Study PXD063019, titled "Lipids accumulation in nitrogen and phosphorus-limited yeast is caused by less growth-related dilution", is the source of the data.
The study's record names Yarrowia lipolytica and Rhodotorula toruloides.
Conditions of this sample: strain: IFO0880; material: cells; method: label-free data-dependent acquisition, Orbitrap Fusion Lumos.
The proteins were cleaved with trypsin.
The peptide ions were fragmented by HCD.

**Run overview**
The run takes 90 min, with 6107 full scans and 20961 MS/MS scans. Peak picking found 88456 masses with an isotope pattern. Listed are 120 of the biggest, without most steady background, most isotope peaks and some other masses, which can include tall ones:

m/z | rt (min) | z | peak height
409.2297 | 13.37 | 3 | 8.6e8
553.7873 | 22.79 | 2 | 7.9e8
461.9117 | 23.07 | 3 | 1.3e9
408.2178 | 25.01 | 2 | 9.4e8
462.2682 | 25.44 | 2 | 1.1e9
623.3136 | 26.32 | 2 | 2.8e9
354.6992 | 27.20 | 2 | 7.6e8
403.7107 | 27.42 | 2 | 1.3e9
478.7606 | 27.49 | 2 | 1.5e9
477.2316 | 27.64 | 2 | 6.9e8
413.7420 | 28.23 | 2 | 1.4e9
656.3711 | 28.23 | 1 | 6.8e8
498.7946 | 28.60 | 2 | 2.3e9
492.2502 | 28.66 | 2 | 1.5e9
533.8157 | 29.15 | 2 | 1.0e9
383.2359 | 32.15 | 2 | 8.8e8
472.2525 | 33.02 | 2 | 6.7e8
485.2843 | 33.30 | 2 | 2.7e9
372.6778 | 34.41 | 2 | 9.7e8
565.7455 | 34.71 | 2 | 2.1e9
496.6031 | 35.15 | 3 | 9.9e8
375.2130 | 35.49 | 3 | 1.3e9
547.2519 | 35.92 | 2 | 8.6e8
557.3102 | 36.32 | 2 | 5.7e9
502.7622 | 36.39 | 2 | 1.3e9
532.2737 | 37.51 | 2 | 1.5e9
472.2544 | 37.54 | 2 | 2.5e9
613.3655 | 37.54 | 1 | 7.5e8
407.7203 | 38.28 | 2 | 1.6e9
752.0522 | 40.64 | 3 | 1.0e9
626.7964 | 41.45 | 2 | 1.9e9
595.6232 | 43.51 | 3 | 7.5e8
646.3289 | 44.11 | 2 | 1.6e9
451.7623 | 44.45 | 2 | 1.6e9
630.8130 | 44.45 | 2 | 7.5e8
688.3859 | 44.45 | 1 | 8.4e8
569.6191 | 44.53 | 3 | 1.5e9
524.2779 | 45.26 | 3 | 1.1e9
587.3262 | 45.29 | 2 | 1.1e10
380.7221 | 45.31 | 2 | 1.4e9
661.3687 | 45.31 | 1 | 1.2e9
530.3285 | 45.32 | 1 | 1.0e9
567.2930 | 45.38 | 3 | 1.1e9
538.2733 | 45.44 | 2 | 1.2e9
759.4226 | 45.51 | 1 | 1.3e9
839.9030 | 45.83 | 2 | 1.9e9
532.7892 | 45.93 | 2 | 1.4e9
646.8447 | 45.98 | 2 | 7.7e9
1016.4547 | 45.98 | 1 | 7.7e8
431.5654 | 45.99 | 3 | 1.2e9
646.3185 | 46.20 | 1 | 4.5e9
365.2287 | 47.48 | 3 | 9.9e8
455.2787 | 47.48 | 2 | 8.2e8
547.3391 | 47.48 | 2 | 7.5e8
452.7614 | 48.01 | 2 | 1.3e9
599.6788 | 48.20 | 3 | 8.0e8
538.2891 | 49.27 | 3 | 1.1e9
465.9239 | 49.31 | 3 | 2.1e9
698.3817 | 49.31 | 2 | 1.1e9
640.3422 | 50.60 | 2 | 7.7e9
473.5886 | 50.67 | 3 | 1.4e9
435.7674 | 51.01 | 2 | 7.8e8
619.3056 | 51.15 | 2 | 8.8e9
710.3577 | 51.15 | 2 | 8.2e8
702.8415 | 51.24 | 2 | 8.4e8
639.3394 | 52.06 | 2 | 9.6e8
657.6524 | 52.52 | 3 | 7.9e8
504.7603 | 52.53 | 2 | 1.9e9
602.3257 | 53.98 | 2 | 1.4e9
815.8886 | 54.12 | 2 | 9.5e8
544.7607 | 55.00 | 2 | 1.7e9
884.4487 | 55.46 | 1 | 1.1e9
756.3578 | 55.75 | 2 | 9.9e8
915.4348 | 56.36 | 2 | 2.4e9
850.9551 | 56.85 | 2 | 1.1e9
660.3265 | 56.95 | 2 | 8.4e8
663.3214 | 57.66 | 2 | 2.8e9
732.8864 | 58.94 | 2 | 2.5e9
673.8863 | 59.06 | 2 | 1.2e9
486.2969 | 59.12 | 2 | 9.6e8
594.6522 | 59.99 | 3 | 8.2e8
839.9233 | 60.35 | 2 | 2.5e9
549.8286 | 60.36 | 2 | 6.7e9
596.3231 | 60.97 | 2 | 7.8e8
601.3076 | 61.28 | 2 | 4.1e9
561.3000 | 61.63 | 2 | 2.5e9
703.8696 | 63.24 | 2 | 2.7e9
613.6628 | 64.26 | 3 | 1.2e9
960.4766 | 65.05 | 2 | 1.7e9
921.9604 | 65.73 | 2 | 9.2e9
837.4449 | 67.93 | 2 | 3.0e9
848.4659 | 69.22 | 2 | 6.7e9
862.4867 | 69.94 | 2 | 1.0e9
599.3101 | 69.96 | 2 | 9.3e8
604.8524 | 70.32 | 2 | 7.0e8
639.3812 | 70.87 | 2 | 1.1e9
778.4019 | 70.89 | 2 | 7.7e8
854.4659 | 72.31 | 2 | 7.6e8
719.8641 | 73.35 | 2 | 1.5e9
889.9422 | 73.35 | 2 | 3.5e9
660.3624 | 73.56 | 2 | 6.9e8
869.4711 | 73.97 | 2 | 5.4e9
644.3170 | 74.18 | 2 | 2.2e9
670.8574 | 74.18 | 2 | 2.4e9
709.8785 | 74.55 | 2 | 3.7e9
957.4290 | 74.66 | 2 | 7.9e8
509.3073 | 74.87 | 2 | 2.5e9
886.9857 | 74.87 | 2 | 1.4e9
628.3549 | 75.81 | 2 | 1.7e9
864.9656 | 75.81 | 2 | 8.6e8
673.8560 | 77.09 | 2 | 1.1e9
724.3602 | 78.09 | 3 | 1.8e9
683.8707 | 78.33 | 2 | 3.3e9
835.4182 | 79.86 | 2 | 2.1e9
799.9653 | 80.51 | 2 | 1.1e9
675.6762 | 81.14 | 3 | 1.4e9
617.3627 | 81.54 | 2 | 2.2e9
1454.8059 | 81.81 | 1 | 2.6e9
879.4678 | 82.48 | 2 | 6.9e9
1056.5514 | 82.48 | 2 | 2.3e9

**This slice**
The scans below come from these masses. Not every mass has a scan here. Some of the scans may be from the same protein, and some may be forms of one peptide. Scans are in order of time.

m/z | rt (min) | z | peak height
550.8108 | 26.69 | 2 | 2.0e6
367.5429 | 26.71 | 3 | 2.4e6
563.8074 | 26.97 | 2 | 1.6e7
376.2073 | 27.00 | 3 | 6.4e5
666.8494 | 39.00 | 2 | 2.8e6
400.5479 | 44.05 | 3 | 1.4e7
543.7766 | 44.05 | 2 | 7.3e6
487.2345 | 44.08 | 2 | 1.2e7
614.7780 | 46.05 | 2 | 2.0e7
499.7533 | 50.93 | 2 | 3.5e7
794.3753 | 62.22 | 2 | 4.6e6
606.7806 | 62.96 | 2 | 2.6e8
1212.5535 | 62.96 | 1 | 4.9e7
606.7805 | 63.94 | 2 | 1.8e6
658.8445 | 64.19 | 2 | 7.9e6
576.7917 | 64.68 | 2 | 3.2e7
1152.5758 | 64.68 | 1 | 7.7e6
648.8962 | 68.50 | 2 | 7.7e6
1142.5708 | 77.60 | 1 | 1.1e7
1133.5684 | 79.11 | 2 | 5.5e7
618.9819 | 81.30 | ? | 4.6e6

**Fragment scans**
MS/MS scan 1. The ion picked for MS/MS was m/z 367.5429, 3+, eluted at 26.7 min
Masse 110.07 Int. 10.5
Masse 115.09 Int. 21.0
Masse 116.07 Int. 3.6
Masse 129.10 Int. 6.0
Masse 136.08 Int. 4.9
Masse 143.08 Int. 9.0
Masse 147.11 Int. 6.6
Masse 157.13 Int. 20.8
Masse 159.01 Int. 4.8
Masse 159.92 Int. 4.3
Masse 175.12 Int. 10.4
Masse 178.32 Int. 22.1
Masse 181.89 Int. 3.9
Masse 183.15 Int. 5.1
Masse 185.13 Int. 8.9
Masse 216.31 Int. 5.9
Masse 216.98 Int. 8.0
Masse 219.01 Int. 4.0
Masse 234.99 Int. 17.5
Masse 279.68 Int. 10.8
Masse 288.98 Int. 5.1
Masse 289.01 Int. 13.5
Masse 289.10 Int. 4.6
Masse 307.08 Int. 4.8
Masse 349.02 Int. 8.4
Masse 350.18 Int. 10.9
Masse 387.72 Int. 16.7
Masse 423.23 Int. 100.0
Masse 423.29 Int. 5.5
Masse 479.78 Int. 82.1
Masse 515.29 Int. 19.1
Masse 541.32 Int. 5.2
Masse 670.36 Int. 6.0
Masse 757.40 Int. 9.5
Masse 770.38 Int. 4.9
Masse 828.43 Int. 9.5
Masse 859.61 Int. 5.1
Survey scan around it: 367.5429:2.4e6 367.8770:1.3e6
Peaks accounted for: y1 +R (175.12); y4++ +LNR (279.68); y6++ +SE (387.72); y7++ +A (423.23); y8++ +I (479.78); y9++ +A (515.29); b2 +AA (143.08); y4-NH3 (541.32); y5-NH3 (670.36); y6-NH3 (757.40); y7-NH3 (828.43); a2 (115.09); internal AI-CO (157.13); internal AI (185.13)
Leading candidate: AAIASELNRR
Posterior probability: 0.98
Protein: BY PROTMAP: gi|472581895|gb|EMS19603.1| BTB domain and ankyrin repeat containing protein [Rhodosporidium toruloides NP11] gi|647394941|emb|CDR36176.1| RHTO0S01e15918g1_1 [Rhodosporidium toruloides] (FGENESH: predicted gene_1.729, A0A0K3C7R2)

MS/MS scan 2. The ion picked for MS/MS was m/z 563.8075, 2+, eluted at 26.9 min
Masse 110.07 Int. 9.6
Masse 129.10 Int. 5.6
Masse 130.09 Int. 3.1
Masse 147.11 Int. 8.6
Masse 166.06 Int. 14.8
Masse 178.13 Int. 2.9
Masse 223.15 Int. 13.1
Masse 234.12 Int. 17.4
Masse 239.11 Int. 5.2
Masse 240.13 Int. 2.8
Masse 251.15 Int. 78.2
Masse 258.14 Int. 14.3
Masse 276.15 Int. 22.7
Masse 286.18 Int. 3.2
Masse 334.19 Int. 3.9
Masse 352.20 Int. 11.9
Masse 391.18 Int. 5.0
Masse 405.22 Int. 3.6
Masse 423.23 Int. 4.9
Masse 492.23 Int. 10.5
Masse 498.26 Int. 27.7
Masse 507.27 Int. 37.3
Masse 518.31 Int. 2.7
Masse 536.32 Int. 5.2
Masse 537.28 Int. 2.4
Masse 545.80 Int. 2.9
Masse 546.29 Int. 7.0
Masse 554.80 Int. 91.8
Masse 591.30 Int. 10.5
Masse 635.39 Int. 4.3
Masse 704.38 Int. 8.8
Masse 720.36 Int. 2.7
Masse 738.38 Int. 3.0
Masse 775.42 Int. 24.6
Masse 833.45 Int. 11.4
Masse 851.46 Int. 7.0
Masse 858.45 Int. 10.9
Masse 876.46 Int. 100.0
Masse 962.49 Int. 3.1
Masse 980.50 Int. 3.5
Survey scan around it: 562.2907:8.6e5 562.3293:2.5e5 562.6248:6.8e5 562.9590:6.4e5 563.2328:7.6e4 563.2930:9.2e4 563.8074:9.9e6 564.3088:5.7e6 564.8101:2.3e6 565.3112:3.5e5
Peaks accounted for: y1 +K (147.11); y2 +E (276.15); y3 +D (391.18); y4 +T (492.23); y5 +V (591.30); y6 +I (704.38); y7 +A (775.42); y8 +T (876.46); y9++ +H (507.27); b2 +LH (251.15); b3 +T (352.20); b4 +A (423.23); b5 +I (536.32); b6 +V (635.39); b8 +TD (851.46); b9 +E (980.50); y1-H2O (129.10); y1-NH3 (130.09); y2-H2O (258.14); y8-H2O (858.45); y9-H2O++ (498.26); b3-H2O (334.19); b4-H2O (405.22); b5-H2O (518.31); b8-H2O (833.45); b9-H2O (962.49); a2 (223.15); precursor-H2O++ (554.80); internal HT (239.11); internal TAI (286.18); imm(H) (110.07)
Leading candidate: LHTAIVTDEK
Posterior probability: 0.99
Protein: BY PROTMAP: gi|472581895|gb|EMS19603.1| BTB domain and ankyrin repeat containing protein [Rhodosporidium toruloides NP11] gi|647394941|emb|CDR36176.1| RHTO0S01e15918g1_1 [Rhodosporidium toruloides] (FGENESH: predicted gene_1.729, A0A0K3C7R2)

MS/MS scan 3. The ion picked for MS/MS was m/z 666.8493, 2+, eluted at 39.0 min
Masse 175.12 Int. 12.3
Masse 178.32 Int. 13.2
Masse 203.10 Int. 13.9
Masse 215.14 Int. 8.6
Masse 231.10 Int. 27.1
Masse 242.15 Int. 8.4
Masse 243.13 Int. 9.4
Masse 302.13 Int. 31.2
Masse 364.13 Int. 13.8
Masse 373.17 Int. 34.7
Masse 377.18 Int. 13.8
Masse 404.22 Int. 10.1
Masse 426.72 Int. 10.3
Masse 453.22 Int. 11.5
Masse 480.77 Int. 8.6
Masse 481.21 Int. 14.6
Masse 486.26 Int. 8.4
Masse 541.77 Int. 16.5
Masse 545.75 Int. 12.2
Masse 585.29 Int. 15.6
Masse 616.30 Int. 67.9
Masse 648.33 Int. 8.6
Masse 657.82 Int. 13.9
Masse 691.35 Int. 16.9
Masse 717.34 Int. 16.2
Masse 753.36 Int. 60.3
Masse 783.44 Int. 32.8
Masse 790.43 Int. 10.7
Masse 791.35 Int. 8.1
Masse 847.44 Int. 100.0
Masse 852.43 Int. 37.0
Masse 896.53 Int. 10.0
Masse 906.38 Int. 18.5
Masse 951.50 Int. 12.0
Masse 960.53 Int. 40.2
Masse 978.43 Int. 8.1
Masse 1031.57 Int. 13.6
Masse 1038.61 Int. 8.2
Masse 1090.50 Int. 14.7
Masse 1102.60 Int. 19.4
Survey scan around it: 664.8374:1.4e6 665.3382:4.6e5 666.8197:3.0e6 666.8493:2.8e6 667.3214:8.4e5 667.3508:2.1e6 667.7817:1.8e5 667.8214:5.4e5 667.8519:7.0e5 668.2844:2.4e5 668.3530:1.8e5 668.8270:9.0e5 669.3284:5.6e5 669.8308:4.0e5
Peaks accounted for: y1 +R (175.12); y5 (691.35); y6 +V (790.43); y7 +G (847.44); y8 +I (960.53); y8++ (480.77); y9 +A (1031.57); y10 +A (1102.60); b2 +TE (231.10); b3 +A (302.13); b4 +A (373.17); b5 +I (486.26); y7-CH4SO (783.44); y8-CH4SO (896.53); a2 (203.10); internal QI (242.15)
Leading candidate: TEAAIGVM[Oxidation]QQIR
Posterior probability: 0.99
Protein: FAD-binding PCMH-type domain-containing protein (AAT19DRAFT_16643, A0A2T0A3Y0)

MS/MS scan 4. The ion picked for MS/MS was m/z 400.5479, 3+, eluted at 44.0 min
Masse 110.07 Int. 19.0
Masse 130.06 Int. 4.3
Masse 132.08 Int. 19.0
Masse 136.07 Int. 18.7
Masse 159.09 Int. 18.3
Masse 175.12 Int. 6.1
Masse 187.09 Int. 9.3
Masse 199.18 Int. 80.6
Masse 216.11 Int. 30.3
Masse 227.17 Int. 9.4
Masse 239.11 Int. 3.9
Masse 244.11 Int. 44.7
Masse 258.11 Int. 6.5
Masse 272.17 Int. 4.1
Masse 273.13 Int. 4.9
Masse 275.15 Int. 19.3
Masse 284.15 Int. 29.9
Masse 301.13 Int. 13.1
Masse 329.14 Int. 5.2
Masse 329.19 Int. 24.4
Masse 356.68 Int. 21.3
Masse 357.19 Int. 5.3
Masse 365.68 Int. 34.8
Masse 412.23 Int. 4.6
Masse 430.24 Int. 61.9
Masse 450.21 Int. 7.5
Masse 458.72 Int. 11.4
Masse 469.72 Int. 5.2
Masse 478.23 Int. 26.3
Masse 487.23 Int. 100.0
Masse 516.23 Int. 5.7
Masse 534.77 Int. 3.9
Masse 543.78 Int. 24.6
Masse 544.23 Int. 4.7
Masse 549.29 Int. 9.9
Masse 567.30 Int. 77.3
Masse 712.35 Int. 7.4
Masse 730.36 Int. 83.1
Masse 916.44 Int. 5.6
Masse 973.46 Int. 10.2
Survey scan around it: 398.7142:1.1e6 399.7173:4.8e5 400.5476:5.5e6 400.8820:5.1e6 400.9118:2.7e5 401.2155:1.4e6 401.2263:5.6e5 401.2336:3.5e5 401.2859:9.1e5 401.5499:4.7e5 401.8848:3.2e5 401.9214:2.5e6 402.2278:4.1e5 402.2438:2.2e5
Peaks accounted for: y1 +R (175.12); y2 +P (272.17); y3 +G (329.19); y4 +T (430.24); y5 +H (567.30); y5++ (284.15); y6 +Y (730.36); y6++ (365.68); y7 +W (916.44); y7++ (458.72); y8 +G (973.46); y8++ (487.23); y9++ +I (543.78); b2 +LI (227.17); y4-H2O (412.23); y5-H2O (549.29); y5-H2O++ (275.15); y6-H2O (712.35); y6-H2O++ (356.68); y7-NH3++ (450.21); y8-H2O++ (478.23); y9-H2O++ (534.77); a2 (199.18); internal GW-CO (216.11); internal HT (239.11); internal GW (244.11); internal YH-CO (273.13); internal YH (301.13); internal GWYH (544.23); imm(H) (110.07); imm(Y) (136.07); imm(W) (159.09)
Leading candidate: LIGWYHTGPR
Posterior probability: 0.99
Protein: RHTO0S26e00892g1_1 (RHTO0S_26e00892g, A0A061BHF4)

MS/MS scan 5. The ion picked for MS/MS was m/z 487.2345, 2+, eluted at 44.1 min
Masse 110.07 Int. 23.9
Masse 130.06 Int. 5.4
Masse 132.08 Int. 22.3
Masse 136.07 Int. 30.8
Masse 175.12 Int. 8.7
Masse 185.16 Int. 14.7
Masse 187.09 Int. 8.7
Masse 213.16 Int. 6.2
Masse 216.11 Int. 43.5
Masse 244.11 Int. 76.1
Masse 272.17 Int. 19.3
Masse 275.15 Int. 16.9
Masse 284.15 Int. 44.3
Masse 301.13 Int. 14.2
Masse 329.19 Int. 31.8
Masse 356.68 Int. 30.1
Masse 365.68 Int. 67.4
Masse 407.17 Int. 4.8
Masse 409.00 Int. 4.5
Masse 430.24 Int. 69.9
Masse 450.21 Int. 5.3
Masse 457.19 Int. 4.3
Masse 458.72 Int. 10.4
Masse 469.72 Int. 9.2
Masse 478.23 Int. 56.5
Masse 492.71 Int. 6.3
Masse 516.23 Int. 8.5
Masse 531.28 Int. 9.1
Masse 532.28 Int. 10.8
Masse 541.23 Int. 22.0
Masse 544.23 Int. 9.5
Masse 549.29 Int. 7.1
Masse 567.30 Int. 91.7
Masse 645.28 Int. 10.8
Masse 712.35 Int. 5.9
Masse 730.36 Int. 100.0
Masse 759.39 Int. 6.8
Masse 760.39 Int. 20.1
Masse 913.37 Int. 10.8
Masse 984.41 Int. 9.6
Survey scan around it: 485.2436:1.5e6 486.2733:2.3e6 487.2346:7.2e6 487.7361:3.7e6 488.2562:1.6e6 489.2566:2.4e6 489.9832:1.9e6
Against scan 4, this peptide measures about 226.17 Da lighter. The peaks in common include scan 4's y2, y3, y4, y5, y5++, y6, y6++ and y7++.
Peaks accounted for: y1 +R (175.12); y2 +P (272.17); y3 +G (329.19); y4 +T (430.24); y5 +H (567.30); y5++ (284.15); y6 +Y (730.36); y6++ (365.68); y7++ +W (458.72); b2 +GW (244.11); b3 +Y (407.17); b4 +H (544.23); b5 +T (645.28); y5-H2O (549.29); y5-H2O++ (275.15); y6-H2O (712.35); y6-H2O++ (356.68); y7-NH3++ (450.21); a2 (216.11); a4 (516.23); precursor-H2O++ (478.23); internal YH (301.13); imm(H) (110.07); imm(Y) (136.07)
Leading candidate: GWYHTGPR
Posterior probability: 0.99
Protein: RHTO0S26e00892g1_1 (RHTO0S_26e00892g, A0A061BHF4)

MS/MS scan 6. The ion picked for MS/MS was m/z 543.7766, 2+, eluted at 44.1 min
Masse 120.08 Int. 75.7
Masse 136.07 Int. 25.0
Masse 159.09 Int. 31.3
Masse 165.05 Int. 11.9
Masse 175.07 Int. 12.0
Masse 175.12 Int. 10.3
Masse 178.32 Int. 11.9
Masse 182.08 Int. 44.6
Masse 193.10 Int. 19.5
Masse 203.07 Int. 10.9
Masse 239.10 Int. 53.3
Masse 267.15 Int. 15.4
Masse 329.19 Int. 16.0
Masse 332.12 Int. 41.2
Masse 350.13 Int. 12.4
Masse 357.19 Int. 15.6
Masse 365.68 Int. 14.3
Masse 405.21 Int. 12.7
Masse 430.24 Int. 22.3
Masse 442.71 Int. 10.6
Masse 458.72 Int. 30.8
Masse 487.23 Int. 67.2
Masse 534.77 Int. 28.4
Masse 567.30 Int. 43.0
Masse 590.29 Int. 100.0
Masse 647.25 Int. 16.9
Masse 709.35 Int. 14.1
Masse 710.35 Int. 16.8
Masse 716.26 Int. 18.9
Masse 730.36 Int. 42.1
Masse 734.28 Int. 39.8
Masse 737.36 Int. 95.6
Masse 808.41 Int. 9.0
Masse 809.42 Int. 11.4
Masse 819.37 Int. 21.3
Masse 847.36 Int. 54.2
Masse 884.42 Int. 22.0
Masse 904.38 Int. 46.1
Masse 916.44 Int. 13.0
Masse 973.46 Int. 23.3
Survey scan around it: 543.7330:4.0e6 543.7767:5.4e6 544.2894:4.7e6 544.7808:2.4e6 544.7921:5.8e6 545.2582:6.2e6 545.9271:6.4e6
Compared with scan 4, this peptide measures about 113.08 Da lighter. The two peak together, so the shorter may have broken off the longer in the ion source. The peaks in common include scan 4's y4, y5, y6, y6++, y7, y7++, y8 and y8++.
Peaks accounted for: y1 +R (175.12); y3 +GP (329.19); y4 +T (430.24); y5 +H (567.30); y6 +Y (730.36); y6++ (365.68); y7 +W (916.44); y7++ (458.72); y8 +G (973.46); y8++ (487.23); b3 +IGW (357.19); precursor-H2O++ (534.77); imm(Y) (136.07); imm(W) (159.09)
Leading candidate: IGWYHTGPR
Posterior probability: 0.99
Protein: RHTO0S26e00892g1_1 (RHTO0S_26e00892g, A0A061BHF4)

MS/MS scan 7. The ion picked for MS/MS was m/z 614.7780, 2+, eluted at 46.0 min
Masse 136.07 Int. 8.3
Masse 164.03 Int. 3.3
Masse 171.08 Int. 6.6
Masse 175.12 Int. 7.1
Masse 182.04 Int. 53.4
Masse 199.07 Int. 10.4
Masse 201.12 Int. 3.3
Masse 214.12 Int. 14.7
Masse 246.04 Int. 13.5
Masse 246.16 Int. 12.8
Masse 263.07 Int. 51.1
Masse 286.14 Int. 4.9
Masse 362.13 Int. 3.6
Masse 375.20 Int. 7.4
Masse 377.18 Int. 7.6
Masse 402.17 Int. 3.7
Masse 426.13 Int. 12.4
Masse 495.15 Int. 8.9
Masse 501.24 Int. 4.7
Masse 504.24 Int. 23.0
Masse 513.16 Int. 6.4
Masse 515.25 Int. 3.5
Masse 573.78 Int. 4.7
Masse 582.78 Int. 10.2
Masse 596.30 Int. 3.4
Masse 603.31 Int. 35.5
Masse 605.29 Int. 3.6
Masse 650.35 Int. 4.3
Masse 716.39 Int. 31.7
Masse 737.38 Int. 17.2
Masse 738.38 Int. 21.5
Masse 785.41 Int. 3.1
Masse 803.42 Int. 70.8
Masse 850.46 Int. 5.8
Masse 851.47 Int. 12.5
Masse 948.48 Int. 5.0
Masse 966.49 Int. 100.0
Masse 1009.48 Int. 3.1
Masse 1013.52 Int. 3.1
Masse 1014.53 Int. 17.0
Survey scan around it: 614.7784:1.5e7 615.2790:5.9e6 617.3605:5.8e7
Peaks accounted for: y1 +R (175.12); y2 +A (246.16); y3 +E (375.20); y4 +E (504.24); y5 +V (603.31); y6 +L (716.39); y7 +S (803.42); y8 +Y (966.49); b2 +DM[Oxidation] (263.07); b3 +Y (426.13); b4 +S (513.16); y7-H2O (785.41); y8-H2O (948.48); b2-CH4SO (199.07); b3-CH4SO (362.13); b4-H2O (495.15); precursor-CH4SO++ (582.78); internal SL (201.12); imm(Y) (136.07)
Leading candidate: DM[Oxidation]YSLVEEAR
Posterior probability: 0.99
Protein: FAD-binding PCMH-type domain-containing protein (AAT19DRAFT_16643, A0A2T0A3Y0)
Probable second peptide in the scan: VNYLSSSLSTR/2 at m/z 613.82, with b2 (214.12); b3 (377.18); y6 (650.35); y7 (737.38); y8 (850.46); y9 (1013.52)

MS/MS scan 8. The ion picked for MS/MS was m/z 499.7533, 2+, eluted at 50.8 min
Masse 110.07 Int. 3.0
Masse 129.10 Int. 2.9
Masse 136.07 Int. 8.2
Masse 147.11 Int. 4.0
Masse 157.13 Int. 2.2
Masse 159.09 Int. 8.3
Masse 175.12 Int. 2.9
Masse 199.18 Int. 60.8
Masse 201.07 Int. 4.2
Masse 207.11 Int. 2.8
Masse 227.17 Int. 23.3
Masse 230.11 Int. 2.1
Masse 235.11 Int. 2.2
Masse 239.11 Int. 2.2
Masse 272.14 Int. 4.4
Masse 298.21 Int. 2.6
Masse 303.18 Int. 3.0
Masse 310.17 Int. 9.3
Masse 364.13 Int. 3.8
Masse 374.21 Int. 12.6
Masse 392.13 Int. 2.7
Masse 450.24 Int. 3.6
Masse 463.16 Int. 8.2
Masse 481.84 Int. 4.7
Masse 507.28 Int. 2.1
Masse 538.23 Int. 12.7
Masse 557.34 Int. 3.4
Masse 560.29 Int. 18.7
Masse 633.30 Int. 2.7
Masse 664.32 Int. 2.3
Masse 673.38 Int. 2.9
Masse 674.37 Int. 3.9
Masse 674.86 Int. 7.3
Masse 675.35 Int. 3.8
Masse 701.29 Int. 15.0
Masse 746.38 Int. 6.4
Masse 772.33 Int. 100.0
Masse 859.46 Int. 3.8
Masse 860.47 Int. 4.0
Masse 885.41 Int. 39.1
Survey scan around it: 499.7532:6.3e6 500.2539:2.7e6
Peaks accounted for: y1 +K (147.11); y2 +Y (310.17); y3 +C[Nethylmaleimide] (538.23); y4 +Y (701.29); y5 +A (772.33); y6 +L (885.41); b2 +IL (227.17); b3 +A (298.21); y1-H2O (129.10); a2 (199.18); internal AY-CO (207.11); internal AY (235.11); internal YC[Nethylmaleimide]-CO (364.13); internal YC[Nethylmaleimide] (392.13); internal AYC[Nethylmaleimide] (463.16); imm(Y) (136.07)
Leading candidate: ILAYC[Nethylmaleimide]YK
Posterior probability: 0.99
Protein: FAD-binding PCMH-type domain-containing protein (AAT19DRAFT_16643, A0A2T0A3Y0)

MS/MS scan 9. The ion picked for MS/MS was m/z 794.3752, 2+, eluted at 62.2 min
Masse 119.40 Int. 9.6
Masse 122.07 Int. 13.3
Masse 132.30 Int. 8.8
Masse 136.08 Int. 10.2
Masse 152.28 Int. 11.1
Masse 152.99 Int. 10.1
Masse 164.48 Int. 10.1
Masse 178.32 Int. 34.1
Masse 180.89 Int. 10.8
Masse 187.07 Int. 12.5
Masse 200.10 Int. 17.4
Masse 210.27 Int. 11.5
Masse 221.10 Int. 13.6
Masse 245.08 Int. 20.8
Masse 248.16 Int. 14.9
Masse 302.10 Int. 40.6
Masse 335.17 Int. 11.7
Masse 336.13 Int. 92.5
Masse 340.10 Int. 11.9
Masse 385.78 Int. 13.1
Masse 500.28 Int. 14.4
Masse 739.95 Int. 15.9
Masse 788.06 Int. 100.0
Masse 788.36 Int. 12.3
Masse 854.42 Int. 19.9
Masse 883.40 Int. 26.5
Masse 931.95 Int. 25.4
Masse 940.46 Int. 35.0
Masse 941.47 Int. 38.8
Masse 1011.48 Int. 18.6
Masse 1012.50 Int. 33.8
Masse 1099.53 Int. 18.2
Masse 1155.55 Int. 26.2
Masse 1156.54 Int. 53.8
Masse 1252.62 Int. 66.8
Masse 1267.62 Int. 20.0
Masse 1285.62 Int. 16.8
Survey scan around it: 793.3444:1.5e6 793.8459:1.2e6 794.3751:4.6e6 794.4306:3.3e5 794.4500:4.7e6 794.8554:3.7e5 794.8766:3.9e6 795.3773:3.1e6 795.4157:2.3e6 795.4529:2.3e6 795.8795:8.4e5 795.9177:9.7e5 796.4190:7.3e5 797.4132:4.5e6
Peaks accounted for: -
Leading candidate: no reliable match

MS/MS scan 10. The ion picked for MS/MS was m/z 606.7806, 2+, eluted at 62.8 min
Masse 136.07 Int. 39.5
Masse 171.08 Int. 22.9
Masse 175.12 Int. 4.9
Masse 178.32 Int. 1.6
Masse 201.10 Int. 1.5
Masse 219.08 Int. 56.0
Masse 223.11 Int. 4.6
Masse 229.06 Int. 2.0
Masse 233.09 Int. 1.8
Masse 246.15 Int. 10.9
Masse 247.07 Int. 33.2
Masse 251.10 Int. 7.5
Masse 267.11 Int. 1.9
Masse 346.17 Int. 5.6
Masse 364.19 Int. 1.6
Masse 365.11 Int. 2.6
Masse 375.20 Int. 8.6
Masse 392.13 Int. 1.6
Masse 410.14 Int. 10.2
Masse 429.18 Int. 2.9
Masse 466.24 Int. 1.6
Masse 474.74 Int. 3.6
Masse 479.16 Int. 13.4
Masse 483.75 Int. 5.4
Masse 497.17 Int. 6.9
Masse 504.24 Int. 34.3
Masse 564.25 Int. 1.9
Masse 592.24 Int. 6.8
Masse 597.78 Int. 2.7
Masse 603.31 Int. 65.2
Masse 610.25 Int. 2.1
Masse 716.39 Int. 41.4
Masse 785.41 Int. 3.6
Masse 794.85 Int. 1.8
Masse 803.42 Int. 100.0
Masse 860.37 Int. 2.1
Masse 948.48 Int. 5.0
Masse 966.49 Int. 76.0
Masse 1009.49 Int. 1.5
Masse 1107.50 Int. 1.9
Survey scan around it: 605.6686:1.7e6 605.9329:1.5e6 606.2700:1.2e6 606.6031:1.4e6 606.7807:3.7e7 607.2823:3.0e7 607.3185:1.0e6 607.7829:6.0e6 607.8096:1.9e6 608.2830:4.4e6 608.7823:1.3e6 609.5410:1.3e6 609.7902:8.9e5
Compared with scan 7, the neutral mass is about 15.99 Da lighter. Shared peaks include scan 7's y1, y2, y3, y4, y5, y6, y7 and y8. Moved by the same mass: scan 7's b2 to 247.07, b3 to 410.14, b4 to 497.17.
Peaks accounted for: y1 +R (175.12); y2 +A (246.15); y3 +E (375.20); y4 +E (504.24); y5 +V (603.31); y6 +L (716.39); y7 +S (803.42); y8 +Y (966.49); y8++ (483.75); b2 +DM (247.07); b3 +Y (410.14); b4 +S (497.17); b5 +L (610.25); y7-H2O (785.41); y8-H2O (948.48); y8-H2O++ (474.74); b2-H2O (229.06); b3-H2O (392.13); b4-H2O (479.16); b5-H2O (592.24); a2 (219.08); precursor-H2O++ (597.78); internal YS-CO (223.11); internal YS-H2O (233.09); internal YS (251.10); internal YSL-H2O (346.17); internal YSL (364.19); imm(Y) (136.07)
Leading candidate: DMYSLVEEAR
Posterior probability: 0.99
Protein: FAD-binding PCMH-type domain-containing protein (AAT19DRAFT_16643, A0A2T0A3Y0)

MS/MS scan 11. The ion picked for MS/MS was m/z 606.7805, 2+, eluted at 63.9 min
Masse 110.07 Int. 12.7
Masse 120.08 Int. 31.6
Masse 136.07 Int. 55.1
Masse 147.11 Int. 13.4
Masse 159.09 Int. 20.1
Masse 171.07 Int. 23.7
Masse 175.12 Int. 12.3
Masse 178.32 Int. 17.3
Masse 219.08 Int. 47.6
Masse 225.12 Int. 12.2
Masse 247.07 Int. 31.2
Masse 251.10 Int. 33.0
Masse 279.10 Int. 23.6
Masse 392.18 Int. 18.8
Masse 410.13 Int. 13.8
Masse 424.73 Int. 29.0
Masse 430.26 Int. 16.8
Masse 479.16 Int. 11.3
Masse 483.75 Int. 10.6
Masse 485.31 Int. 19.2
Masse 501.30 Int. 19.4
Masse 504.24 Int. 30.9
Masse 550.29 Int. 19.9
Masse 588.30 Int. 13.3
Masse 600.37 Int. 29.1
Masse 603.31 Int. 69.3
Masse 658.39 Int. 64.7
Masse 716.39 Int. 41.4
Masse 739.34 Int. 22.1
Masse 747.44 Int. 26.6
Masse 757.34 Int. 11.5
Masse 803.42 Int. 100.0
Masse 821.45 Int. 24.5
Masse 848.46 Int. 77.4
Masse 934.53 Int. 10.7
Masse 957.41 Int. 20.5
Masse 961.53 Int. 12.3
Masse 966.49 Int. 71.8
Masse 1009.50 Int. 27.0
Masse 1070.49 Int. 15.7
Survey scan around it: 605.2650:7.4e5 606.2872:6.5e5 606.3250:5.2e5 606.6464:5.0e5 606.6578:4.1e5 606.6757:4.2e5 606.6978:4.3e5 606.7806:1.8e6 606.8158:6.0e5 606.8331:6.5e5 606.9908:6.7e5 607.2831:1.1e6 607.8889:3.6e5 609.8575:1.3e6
The same precursor as scan 10. The peaks in common include that scan's b3, y1, y4, y5, y6, y7, y8 and y8++.
Peaks accounted for: y1 +R (175.12); y4 +EEA (504.24); y5 +V (603.31); y6 +L (716.39); y7 +S (803.42); y8 +Y (966.49); y8++ (483.75); b2 +DM (247.07); b3 +Y (410.13); b4-H2O (479.16); a2 (219.08); internal YS (251.10); imm(Y) (136.07)
Leading candidate: DMYSLVEEAR
Posterior probability: 0.99
Protein: FAD-binding PCMH-type domain-containing protein (AAT19DRAFT_16643, A0A2T0A3Y0)

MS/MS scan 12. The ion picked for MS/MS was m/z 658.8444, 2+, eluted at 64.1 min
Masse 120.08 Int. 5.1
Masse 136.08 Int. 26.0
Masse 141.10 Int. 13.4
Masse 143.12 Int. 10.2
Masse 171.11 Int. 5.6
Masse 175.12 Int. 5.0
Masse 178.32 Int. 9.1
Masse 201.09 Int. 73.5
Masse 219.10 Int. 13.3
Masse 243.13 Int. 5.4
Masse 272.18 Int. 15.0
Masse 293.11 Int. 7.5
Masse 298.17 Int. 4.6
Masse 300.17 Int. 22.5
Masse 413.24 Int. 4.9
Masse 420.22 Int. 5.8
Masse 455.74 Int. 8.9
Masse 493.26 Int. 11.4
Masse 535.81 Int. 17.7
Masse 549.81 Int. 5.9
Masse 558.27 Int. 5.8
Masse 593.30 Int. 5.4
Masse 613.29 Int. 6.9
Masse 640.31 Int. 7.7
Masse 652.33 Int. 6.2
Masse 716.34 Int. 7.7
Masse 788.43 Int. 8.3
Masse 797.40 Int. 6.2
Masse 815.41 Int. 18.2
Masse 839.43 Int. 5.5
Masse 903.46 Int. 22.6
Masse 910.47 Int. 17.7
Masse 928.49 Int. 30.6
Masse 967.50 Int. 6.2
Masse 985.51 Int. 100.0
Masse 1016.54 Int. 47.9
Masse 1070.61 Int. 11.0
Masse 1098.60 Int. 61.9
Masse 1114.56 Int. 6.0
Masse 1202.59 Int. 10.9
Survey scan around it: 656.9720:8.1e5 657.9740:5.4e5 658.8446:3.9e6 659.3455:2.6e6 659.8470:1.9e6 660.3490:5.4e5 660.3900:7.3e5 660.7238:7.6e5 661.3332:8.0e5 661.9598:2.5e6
Peaks accounted for: y2 +EA (219.10); b5 (558.27); b7 +GT (716.34); b8 +V (815.41); b9 +L (928.49); b10 +G (985.51); b10++ (493.26); b11 +I (1098.60); b11++ (549.81); y2-H2O (201.09); b8-H2O (797.40); b9-H2O (910.47); b9-H2O++ (455.74); b10-H2O (967.50); a11 (1070.61); internal LG-CO (143.12); internal LG (171.11); internal IE (243.13); internal LGIE (413.24); imm(Y) (136.08)
Leading candidate: YGSLHGTVLGIEA
Posterior probability: 0.99
Protein: FAD-binding PCMH-type domain-containing protein (AAT19DRAFT_16643, A0A2T0A3Y0)

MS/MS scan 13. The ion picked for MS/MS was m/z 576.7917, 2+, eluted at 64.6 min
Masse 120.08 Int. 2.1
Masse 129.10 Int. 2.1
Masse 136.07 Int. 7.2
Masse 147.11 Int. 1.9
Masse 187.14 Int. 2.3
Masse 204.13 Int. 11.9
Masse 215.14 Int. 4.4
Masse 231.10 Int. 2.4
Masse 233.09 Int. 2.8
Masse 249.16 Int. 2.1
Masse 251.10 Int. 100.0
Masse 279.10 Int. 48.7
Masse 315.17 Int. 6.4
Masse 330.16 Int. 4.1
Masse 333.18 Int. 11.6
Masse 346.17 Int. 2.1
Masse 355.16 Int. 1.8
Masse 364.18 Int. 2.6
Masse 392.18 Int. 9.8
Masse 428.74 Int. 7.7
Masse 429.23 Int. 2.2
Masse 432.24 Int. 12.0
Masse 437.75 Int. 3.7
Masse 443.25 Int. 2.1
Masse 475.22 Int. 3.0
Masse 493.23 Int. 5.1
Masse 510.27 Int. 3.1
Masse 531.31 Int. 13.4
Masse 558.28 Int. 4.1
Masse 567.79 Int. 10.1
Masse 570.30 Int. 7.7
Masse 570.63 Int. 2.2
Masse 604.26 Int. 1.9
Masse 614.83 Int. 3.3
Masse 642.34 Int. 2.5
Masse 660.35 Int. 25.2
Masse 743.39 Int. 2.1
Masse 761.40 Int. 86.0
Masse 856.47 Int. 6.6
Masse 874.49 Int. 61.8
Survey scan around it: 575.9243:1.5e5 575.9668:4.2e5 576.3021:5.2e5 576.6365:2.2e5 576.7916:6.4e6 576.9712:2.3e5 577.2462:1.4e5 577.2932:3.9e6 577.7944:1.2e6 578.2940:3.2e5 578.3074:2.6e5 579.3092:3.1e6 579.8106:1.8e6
Peaks accounted for: y1 +K (147.11); y2 +G (204.13); y3 +E (333.18); y4 +V (432.24); y5 +V (531.31); y6 +E (660.35); y7 +T (761.40); y8 +L (874.49); y8++ (437.75); b2 +DY (279.10); b3 +L (392.18); b4 +T (493.23); y1-H2O (129.10); y3-H2O (315.17); y6-H2O (642.34); y7-H2O (743.39); y8-H2O (856.47); y8-H2O++ (428.74); y8-NH3++ (429.23); y9-H2O++ (510.27); b4-H2O (475.22); b5-H2O (604.26); a2 (251.10); a3 (364.18); precursor-H2O++ (567.79); internal LT-CO (187.14); internal LT (215.14); internal TE (231.10); internal TEV (330.16); internal LTEV (443.25); imm(Y) (136.07)
Leading candidate: DYLTEVVEGK
Posterior probability: 0.99
Protein: RHTO0S26e00892g1_1 (RHTO0S_26e00892g, A0A061BHF4)

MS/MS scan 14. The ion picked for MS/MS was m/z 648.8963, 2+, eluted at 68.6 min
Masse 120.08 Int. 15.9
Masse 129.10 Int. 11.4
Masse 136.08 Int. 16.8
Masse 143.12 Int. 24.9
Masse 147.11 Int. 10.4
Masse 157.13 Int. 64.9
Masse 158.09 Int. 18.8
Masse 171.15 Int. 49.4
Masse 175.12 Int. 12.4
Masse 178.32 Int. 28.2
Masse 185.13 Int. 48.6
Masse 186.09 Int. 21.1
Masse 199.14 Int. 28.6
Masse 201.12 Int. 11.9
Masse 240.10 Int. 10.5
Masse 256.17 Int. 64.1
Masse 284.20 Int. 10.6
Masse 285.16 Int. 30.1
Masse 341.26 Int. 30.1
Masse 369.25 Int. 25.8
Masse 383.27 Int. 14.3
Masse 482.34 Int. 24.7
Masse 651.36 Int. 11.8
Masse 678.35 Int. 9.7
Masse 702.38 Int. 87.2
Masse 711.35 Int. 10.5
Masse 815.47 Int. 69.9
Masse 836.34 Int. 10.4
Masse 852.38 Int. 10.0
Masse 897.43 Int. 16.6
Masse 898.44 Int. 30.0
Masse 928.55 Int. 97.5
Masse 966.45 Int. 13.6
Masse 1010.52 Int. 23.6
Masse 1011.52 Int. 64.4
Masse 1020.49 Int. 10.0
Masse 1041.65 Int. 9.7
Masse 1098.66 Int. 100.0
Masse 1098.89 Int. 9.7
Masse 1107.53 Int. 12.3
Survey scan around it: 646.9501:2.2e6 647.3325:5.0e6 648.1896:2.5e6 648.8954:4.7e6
Peaks accounted for: y1 +K (147.11); y6 (702.38); y7 +L (815.47); y8 +L (928.55); y10 +GI (1098.66); b2 +VV (199.14); b3 +G (256.17); b4 +I (369.25); b5 +L (482.34); y1-H2O (129.10); a2 (171.15); a4 (341.26); internal GQ-CO (158.09); internal GQ (186.09); internal GIL (284.20); internal VGIL (383.27)
Leading candidate: VVGILLGQELQK
Posterior probability: 0.99
Protein: RHTO0S26e00892g1_1 (RHTO0S_26e00892g, A0A061BHF4)

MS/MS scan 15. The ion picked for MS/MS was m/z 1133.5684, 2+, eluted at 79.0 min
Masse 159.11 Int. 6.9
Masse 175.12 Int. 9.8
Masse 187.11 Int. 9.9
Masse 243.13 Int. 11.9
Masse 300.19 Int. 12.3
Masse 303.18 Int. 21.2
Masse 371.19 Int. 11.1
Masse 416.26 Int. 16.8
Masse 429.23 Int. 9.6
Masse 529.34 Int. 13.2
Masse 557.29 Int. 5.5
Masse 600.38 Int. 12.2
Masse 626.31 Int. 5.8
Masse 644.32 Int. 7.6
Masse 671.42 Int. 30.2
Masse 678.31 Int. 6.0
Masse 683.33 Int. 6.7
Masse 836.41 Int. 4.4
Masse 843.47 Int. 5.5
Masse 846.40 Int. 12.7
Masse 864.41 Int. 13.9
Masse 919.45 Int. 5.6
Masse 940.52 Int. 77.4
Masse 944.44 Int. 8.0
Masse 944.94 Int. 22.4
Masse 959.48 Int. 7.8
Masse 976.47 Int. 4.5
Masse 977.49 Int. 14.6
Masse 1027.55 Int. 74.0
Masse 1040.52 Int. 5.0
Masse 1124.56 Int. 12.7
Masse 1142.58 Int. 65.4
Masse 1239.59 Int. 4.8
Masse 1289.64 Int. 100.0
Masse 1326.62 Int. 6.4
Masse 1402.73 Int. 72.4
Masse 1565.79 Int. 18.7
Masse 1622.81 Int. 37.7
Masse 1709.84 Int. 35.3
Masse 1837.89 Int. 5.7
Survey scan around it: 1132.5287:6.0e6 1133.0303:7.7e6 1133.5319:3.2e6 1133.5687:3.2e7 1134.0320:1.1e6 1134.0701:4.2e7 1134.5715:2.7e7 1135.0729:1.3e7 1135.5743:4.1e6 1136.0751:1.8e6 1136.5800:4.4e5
Peaks accounted for: y1 +R (175.12); y2 +Q (303.18); y3 +I (416.26); y4 +L (529.34); y5 +A (600.38); y6 +A (671.42); y8 +GD (843.47); y9 +P (940.52); y10 +S (1027.55); y11 +D (1142.58); y12 +F (1289.64); y13 +L (1402.73); y14 +Y (1565.79); y15 +G (1622.81); y16 +S (1709.84); y17 +Q (1837.89); y17++ (919.45); y19++ +LE (1040.52); b2 +SV (187.11); b3 +L (300.19); b4 +E (429.23); b5 +Q (557.29); b6 +S (644.32); b8 +GY (864.41); b9 +L (977.49); b10 +F (1124.56); b11 +D (1239.59); b12 +S (1326.62); b6-H2O (626.31); b7-H2O (683.33); b8-H2O (846.40); b9-H2O (959.48); a2 (159.11); a8 (836.41); internal LE (243.13); internal LEQ (371.19)
Leading candidate: SVLEQSGYLFDSPGDAALIQR
Posterior probability: 0.99
Protein: BY PROTMAP: gi|472583685|gb|EMS21309.1| glutamyl-trna synthetase [Rhodosporidium toruloides NP11] gi|647403271|emb|CDR49413.1| RHTO0S26e01222g1_1 [Rhodosporidium toruloides] (FGENESH: predicted gene_4.176, A0A0K3C9V1)

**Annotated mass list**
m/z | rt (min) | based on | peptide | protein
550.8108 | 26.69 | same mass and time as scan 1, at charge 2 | AAIASELNRR | BY PROTMAP: gi|472581895|gb|EMS19603.1| BTB domain and ankyrin repeat containing protein [Rhodosporidium toruloides NP11] gi|647394941|emb|CDR36176.1| RHTO0S01e15918g1_1 [Rhodosporidium toruloides] (A0A0K3C7R2)
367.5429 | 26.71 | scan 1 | AAIASELNRR | BY PROTMAP: gi|472581895|gb|EMS19603.1| BTB domain and ankyrin repeat containing protein [Rhodosporidium toruloides NP11] gi|647394941|emb|CDR36176.1| RHTO0S01e15918g1_1 [Rhodosporidium toruloides] (A0A0K3C7R2)
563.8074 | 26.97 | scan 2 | LHTAIVTDEK | BY PROTMAP: gi|472581895|gb|EMS19603.1| BTB domain and ankyrin repeat containing protein [Rhodosporidium toruloides NP11] gi|647394941|emb|CDR36176.1| RHTO0S01e15918g1_1 [Rhodosporidium toruloides] (A0A0K3C7R2)
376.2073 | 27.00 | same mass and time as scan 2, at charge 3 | LHTAIVTDEK | BY PROTMAP: gi|472581895|gb|EMS19603.1| BTB domain and ankyrin repeat containing protein [Rhodosporidium toruloides NP11] gi|647394941|emb|CDR36176.1| RHTO0S01e15918g1_1 [Rhodosporidium toruloides] (A0A0K3C7R2)
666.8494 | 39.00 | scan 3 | TEAAIGVM[Oxidation]QQIR | FAD-binding PCMH-type domain-containing protein (A0A2T0A3Y0)
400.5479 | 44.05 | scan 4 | LIGWYHTGPR | RHTO0S26e00892g1_1 (A0A061BHF4)
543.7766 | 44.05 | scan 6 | IGWYHTGPR | RHTO0S26e00892g1_1 (A0A061BHF4)
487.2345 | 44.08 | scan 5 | GWYHTGPR | RHTO0S26e00892g1_1 (A0A061BHF4)
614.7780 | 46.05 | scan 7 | DM[Oxidation]YSLVEEAR | FAD-binding PCMH-type domain-containing protein (A0A2T0A3Y0)
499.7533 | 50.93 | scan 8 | ILAYC[Nethylmaleimide]YK | FAD-binding PCMH-type domain-containing protein (A0A2T0A3Y0)
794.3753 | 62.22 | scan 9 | unassigned | -
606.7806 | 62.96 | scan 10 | DMYSLVEEAR | FAD-binding PCMH-type domain-containing protein (A0A2T0A3Y0)
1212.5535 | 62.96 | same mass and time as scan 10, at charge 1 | DMYSLVEEAR | FAD-binding PCMH-type domain-containing protein (A0A2T0A3Y0)
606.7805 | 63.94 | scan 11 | DMYSLVEEAR | FAD-binding PCMH-type domain-containing protein (A0A2T0A3Y0)
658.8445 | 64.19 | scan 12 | YGSLHGTVLGIEA | FAD-binding PCMH-type domain-containing protein (A0A2T0A3Y0)
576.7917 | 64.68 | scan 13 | DYLTEVVEGK | RHTO0S26e00892g1_1 (A0A061BHF4)
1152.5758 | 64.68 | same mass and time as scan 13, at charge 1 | DYLTEVVEGK | RHTO0S26e00892g1_1 (A0A061BHF4)
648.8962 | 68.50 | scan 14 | VVGILLGQELQK | RHTO0S26e00892g1_1 (A0A061BHF4)
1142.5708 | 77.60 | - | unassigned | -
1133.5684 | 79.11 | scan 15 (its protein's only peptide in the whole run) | SVLEQSGYLFDSPGDAALIQR | BY PROTMAP: gi|472583685|gb|EMS21309.1| glutamyl-trna synthetase [Rhodosporidium toruloides NP11] gi|647403271|emb|CDR49413.1| RHTO0S26e01222g1_1 [Rhodosporidium toruloides] (A0A0K3C9V1) (rests on one peptide)
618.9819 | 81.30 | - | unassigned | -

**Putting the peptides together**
- Scans 1 and 2: 2 peptides of BY PROTMAP: gi|472581895|gb|EMS19603.1| BTB domain and ankyrin repeat containing protein [Rhodosporidium toruloides NP11] gi|647394941|emb|CDR36176.1| RHTO0S01e15918g1_1 [Rhodosporidium toruloides] (FGENESH: predicted gene_1.729, A0A0K3C7R2). These scans cover residues 67-76 and 237-246 of its 1501 residues.
- Scans 3, 7, 8, 10, 11 and 12: 4 peptides of FAD-binding PCMH-type domain-containing protein (AAT19DRAFT_16643, A0A2T0A3Y0). These scans cover residues 145-151, 246-258, 454-463 and 542-553 of its 588 residues.
- Scans 4, 5, 6, 13 and 14: 5 peptides of RHTO0S26e00892g1_1 (RHTO0S_26e00892g, A0A061BHF4). These scans cover residues 41-52, 98-107 and 225-234 of its 370 residues.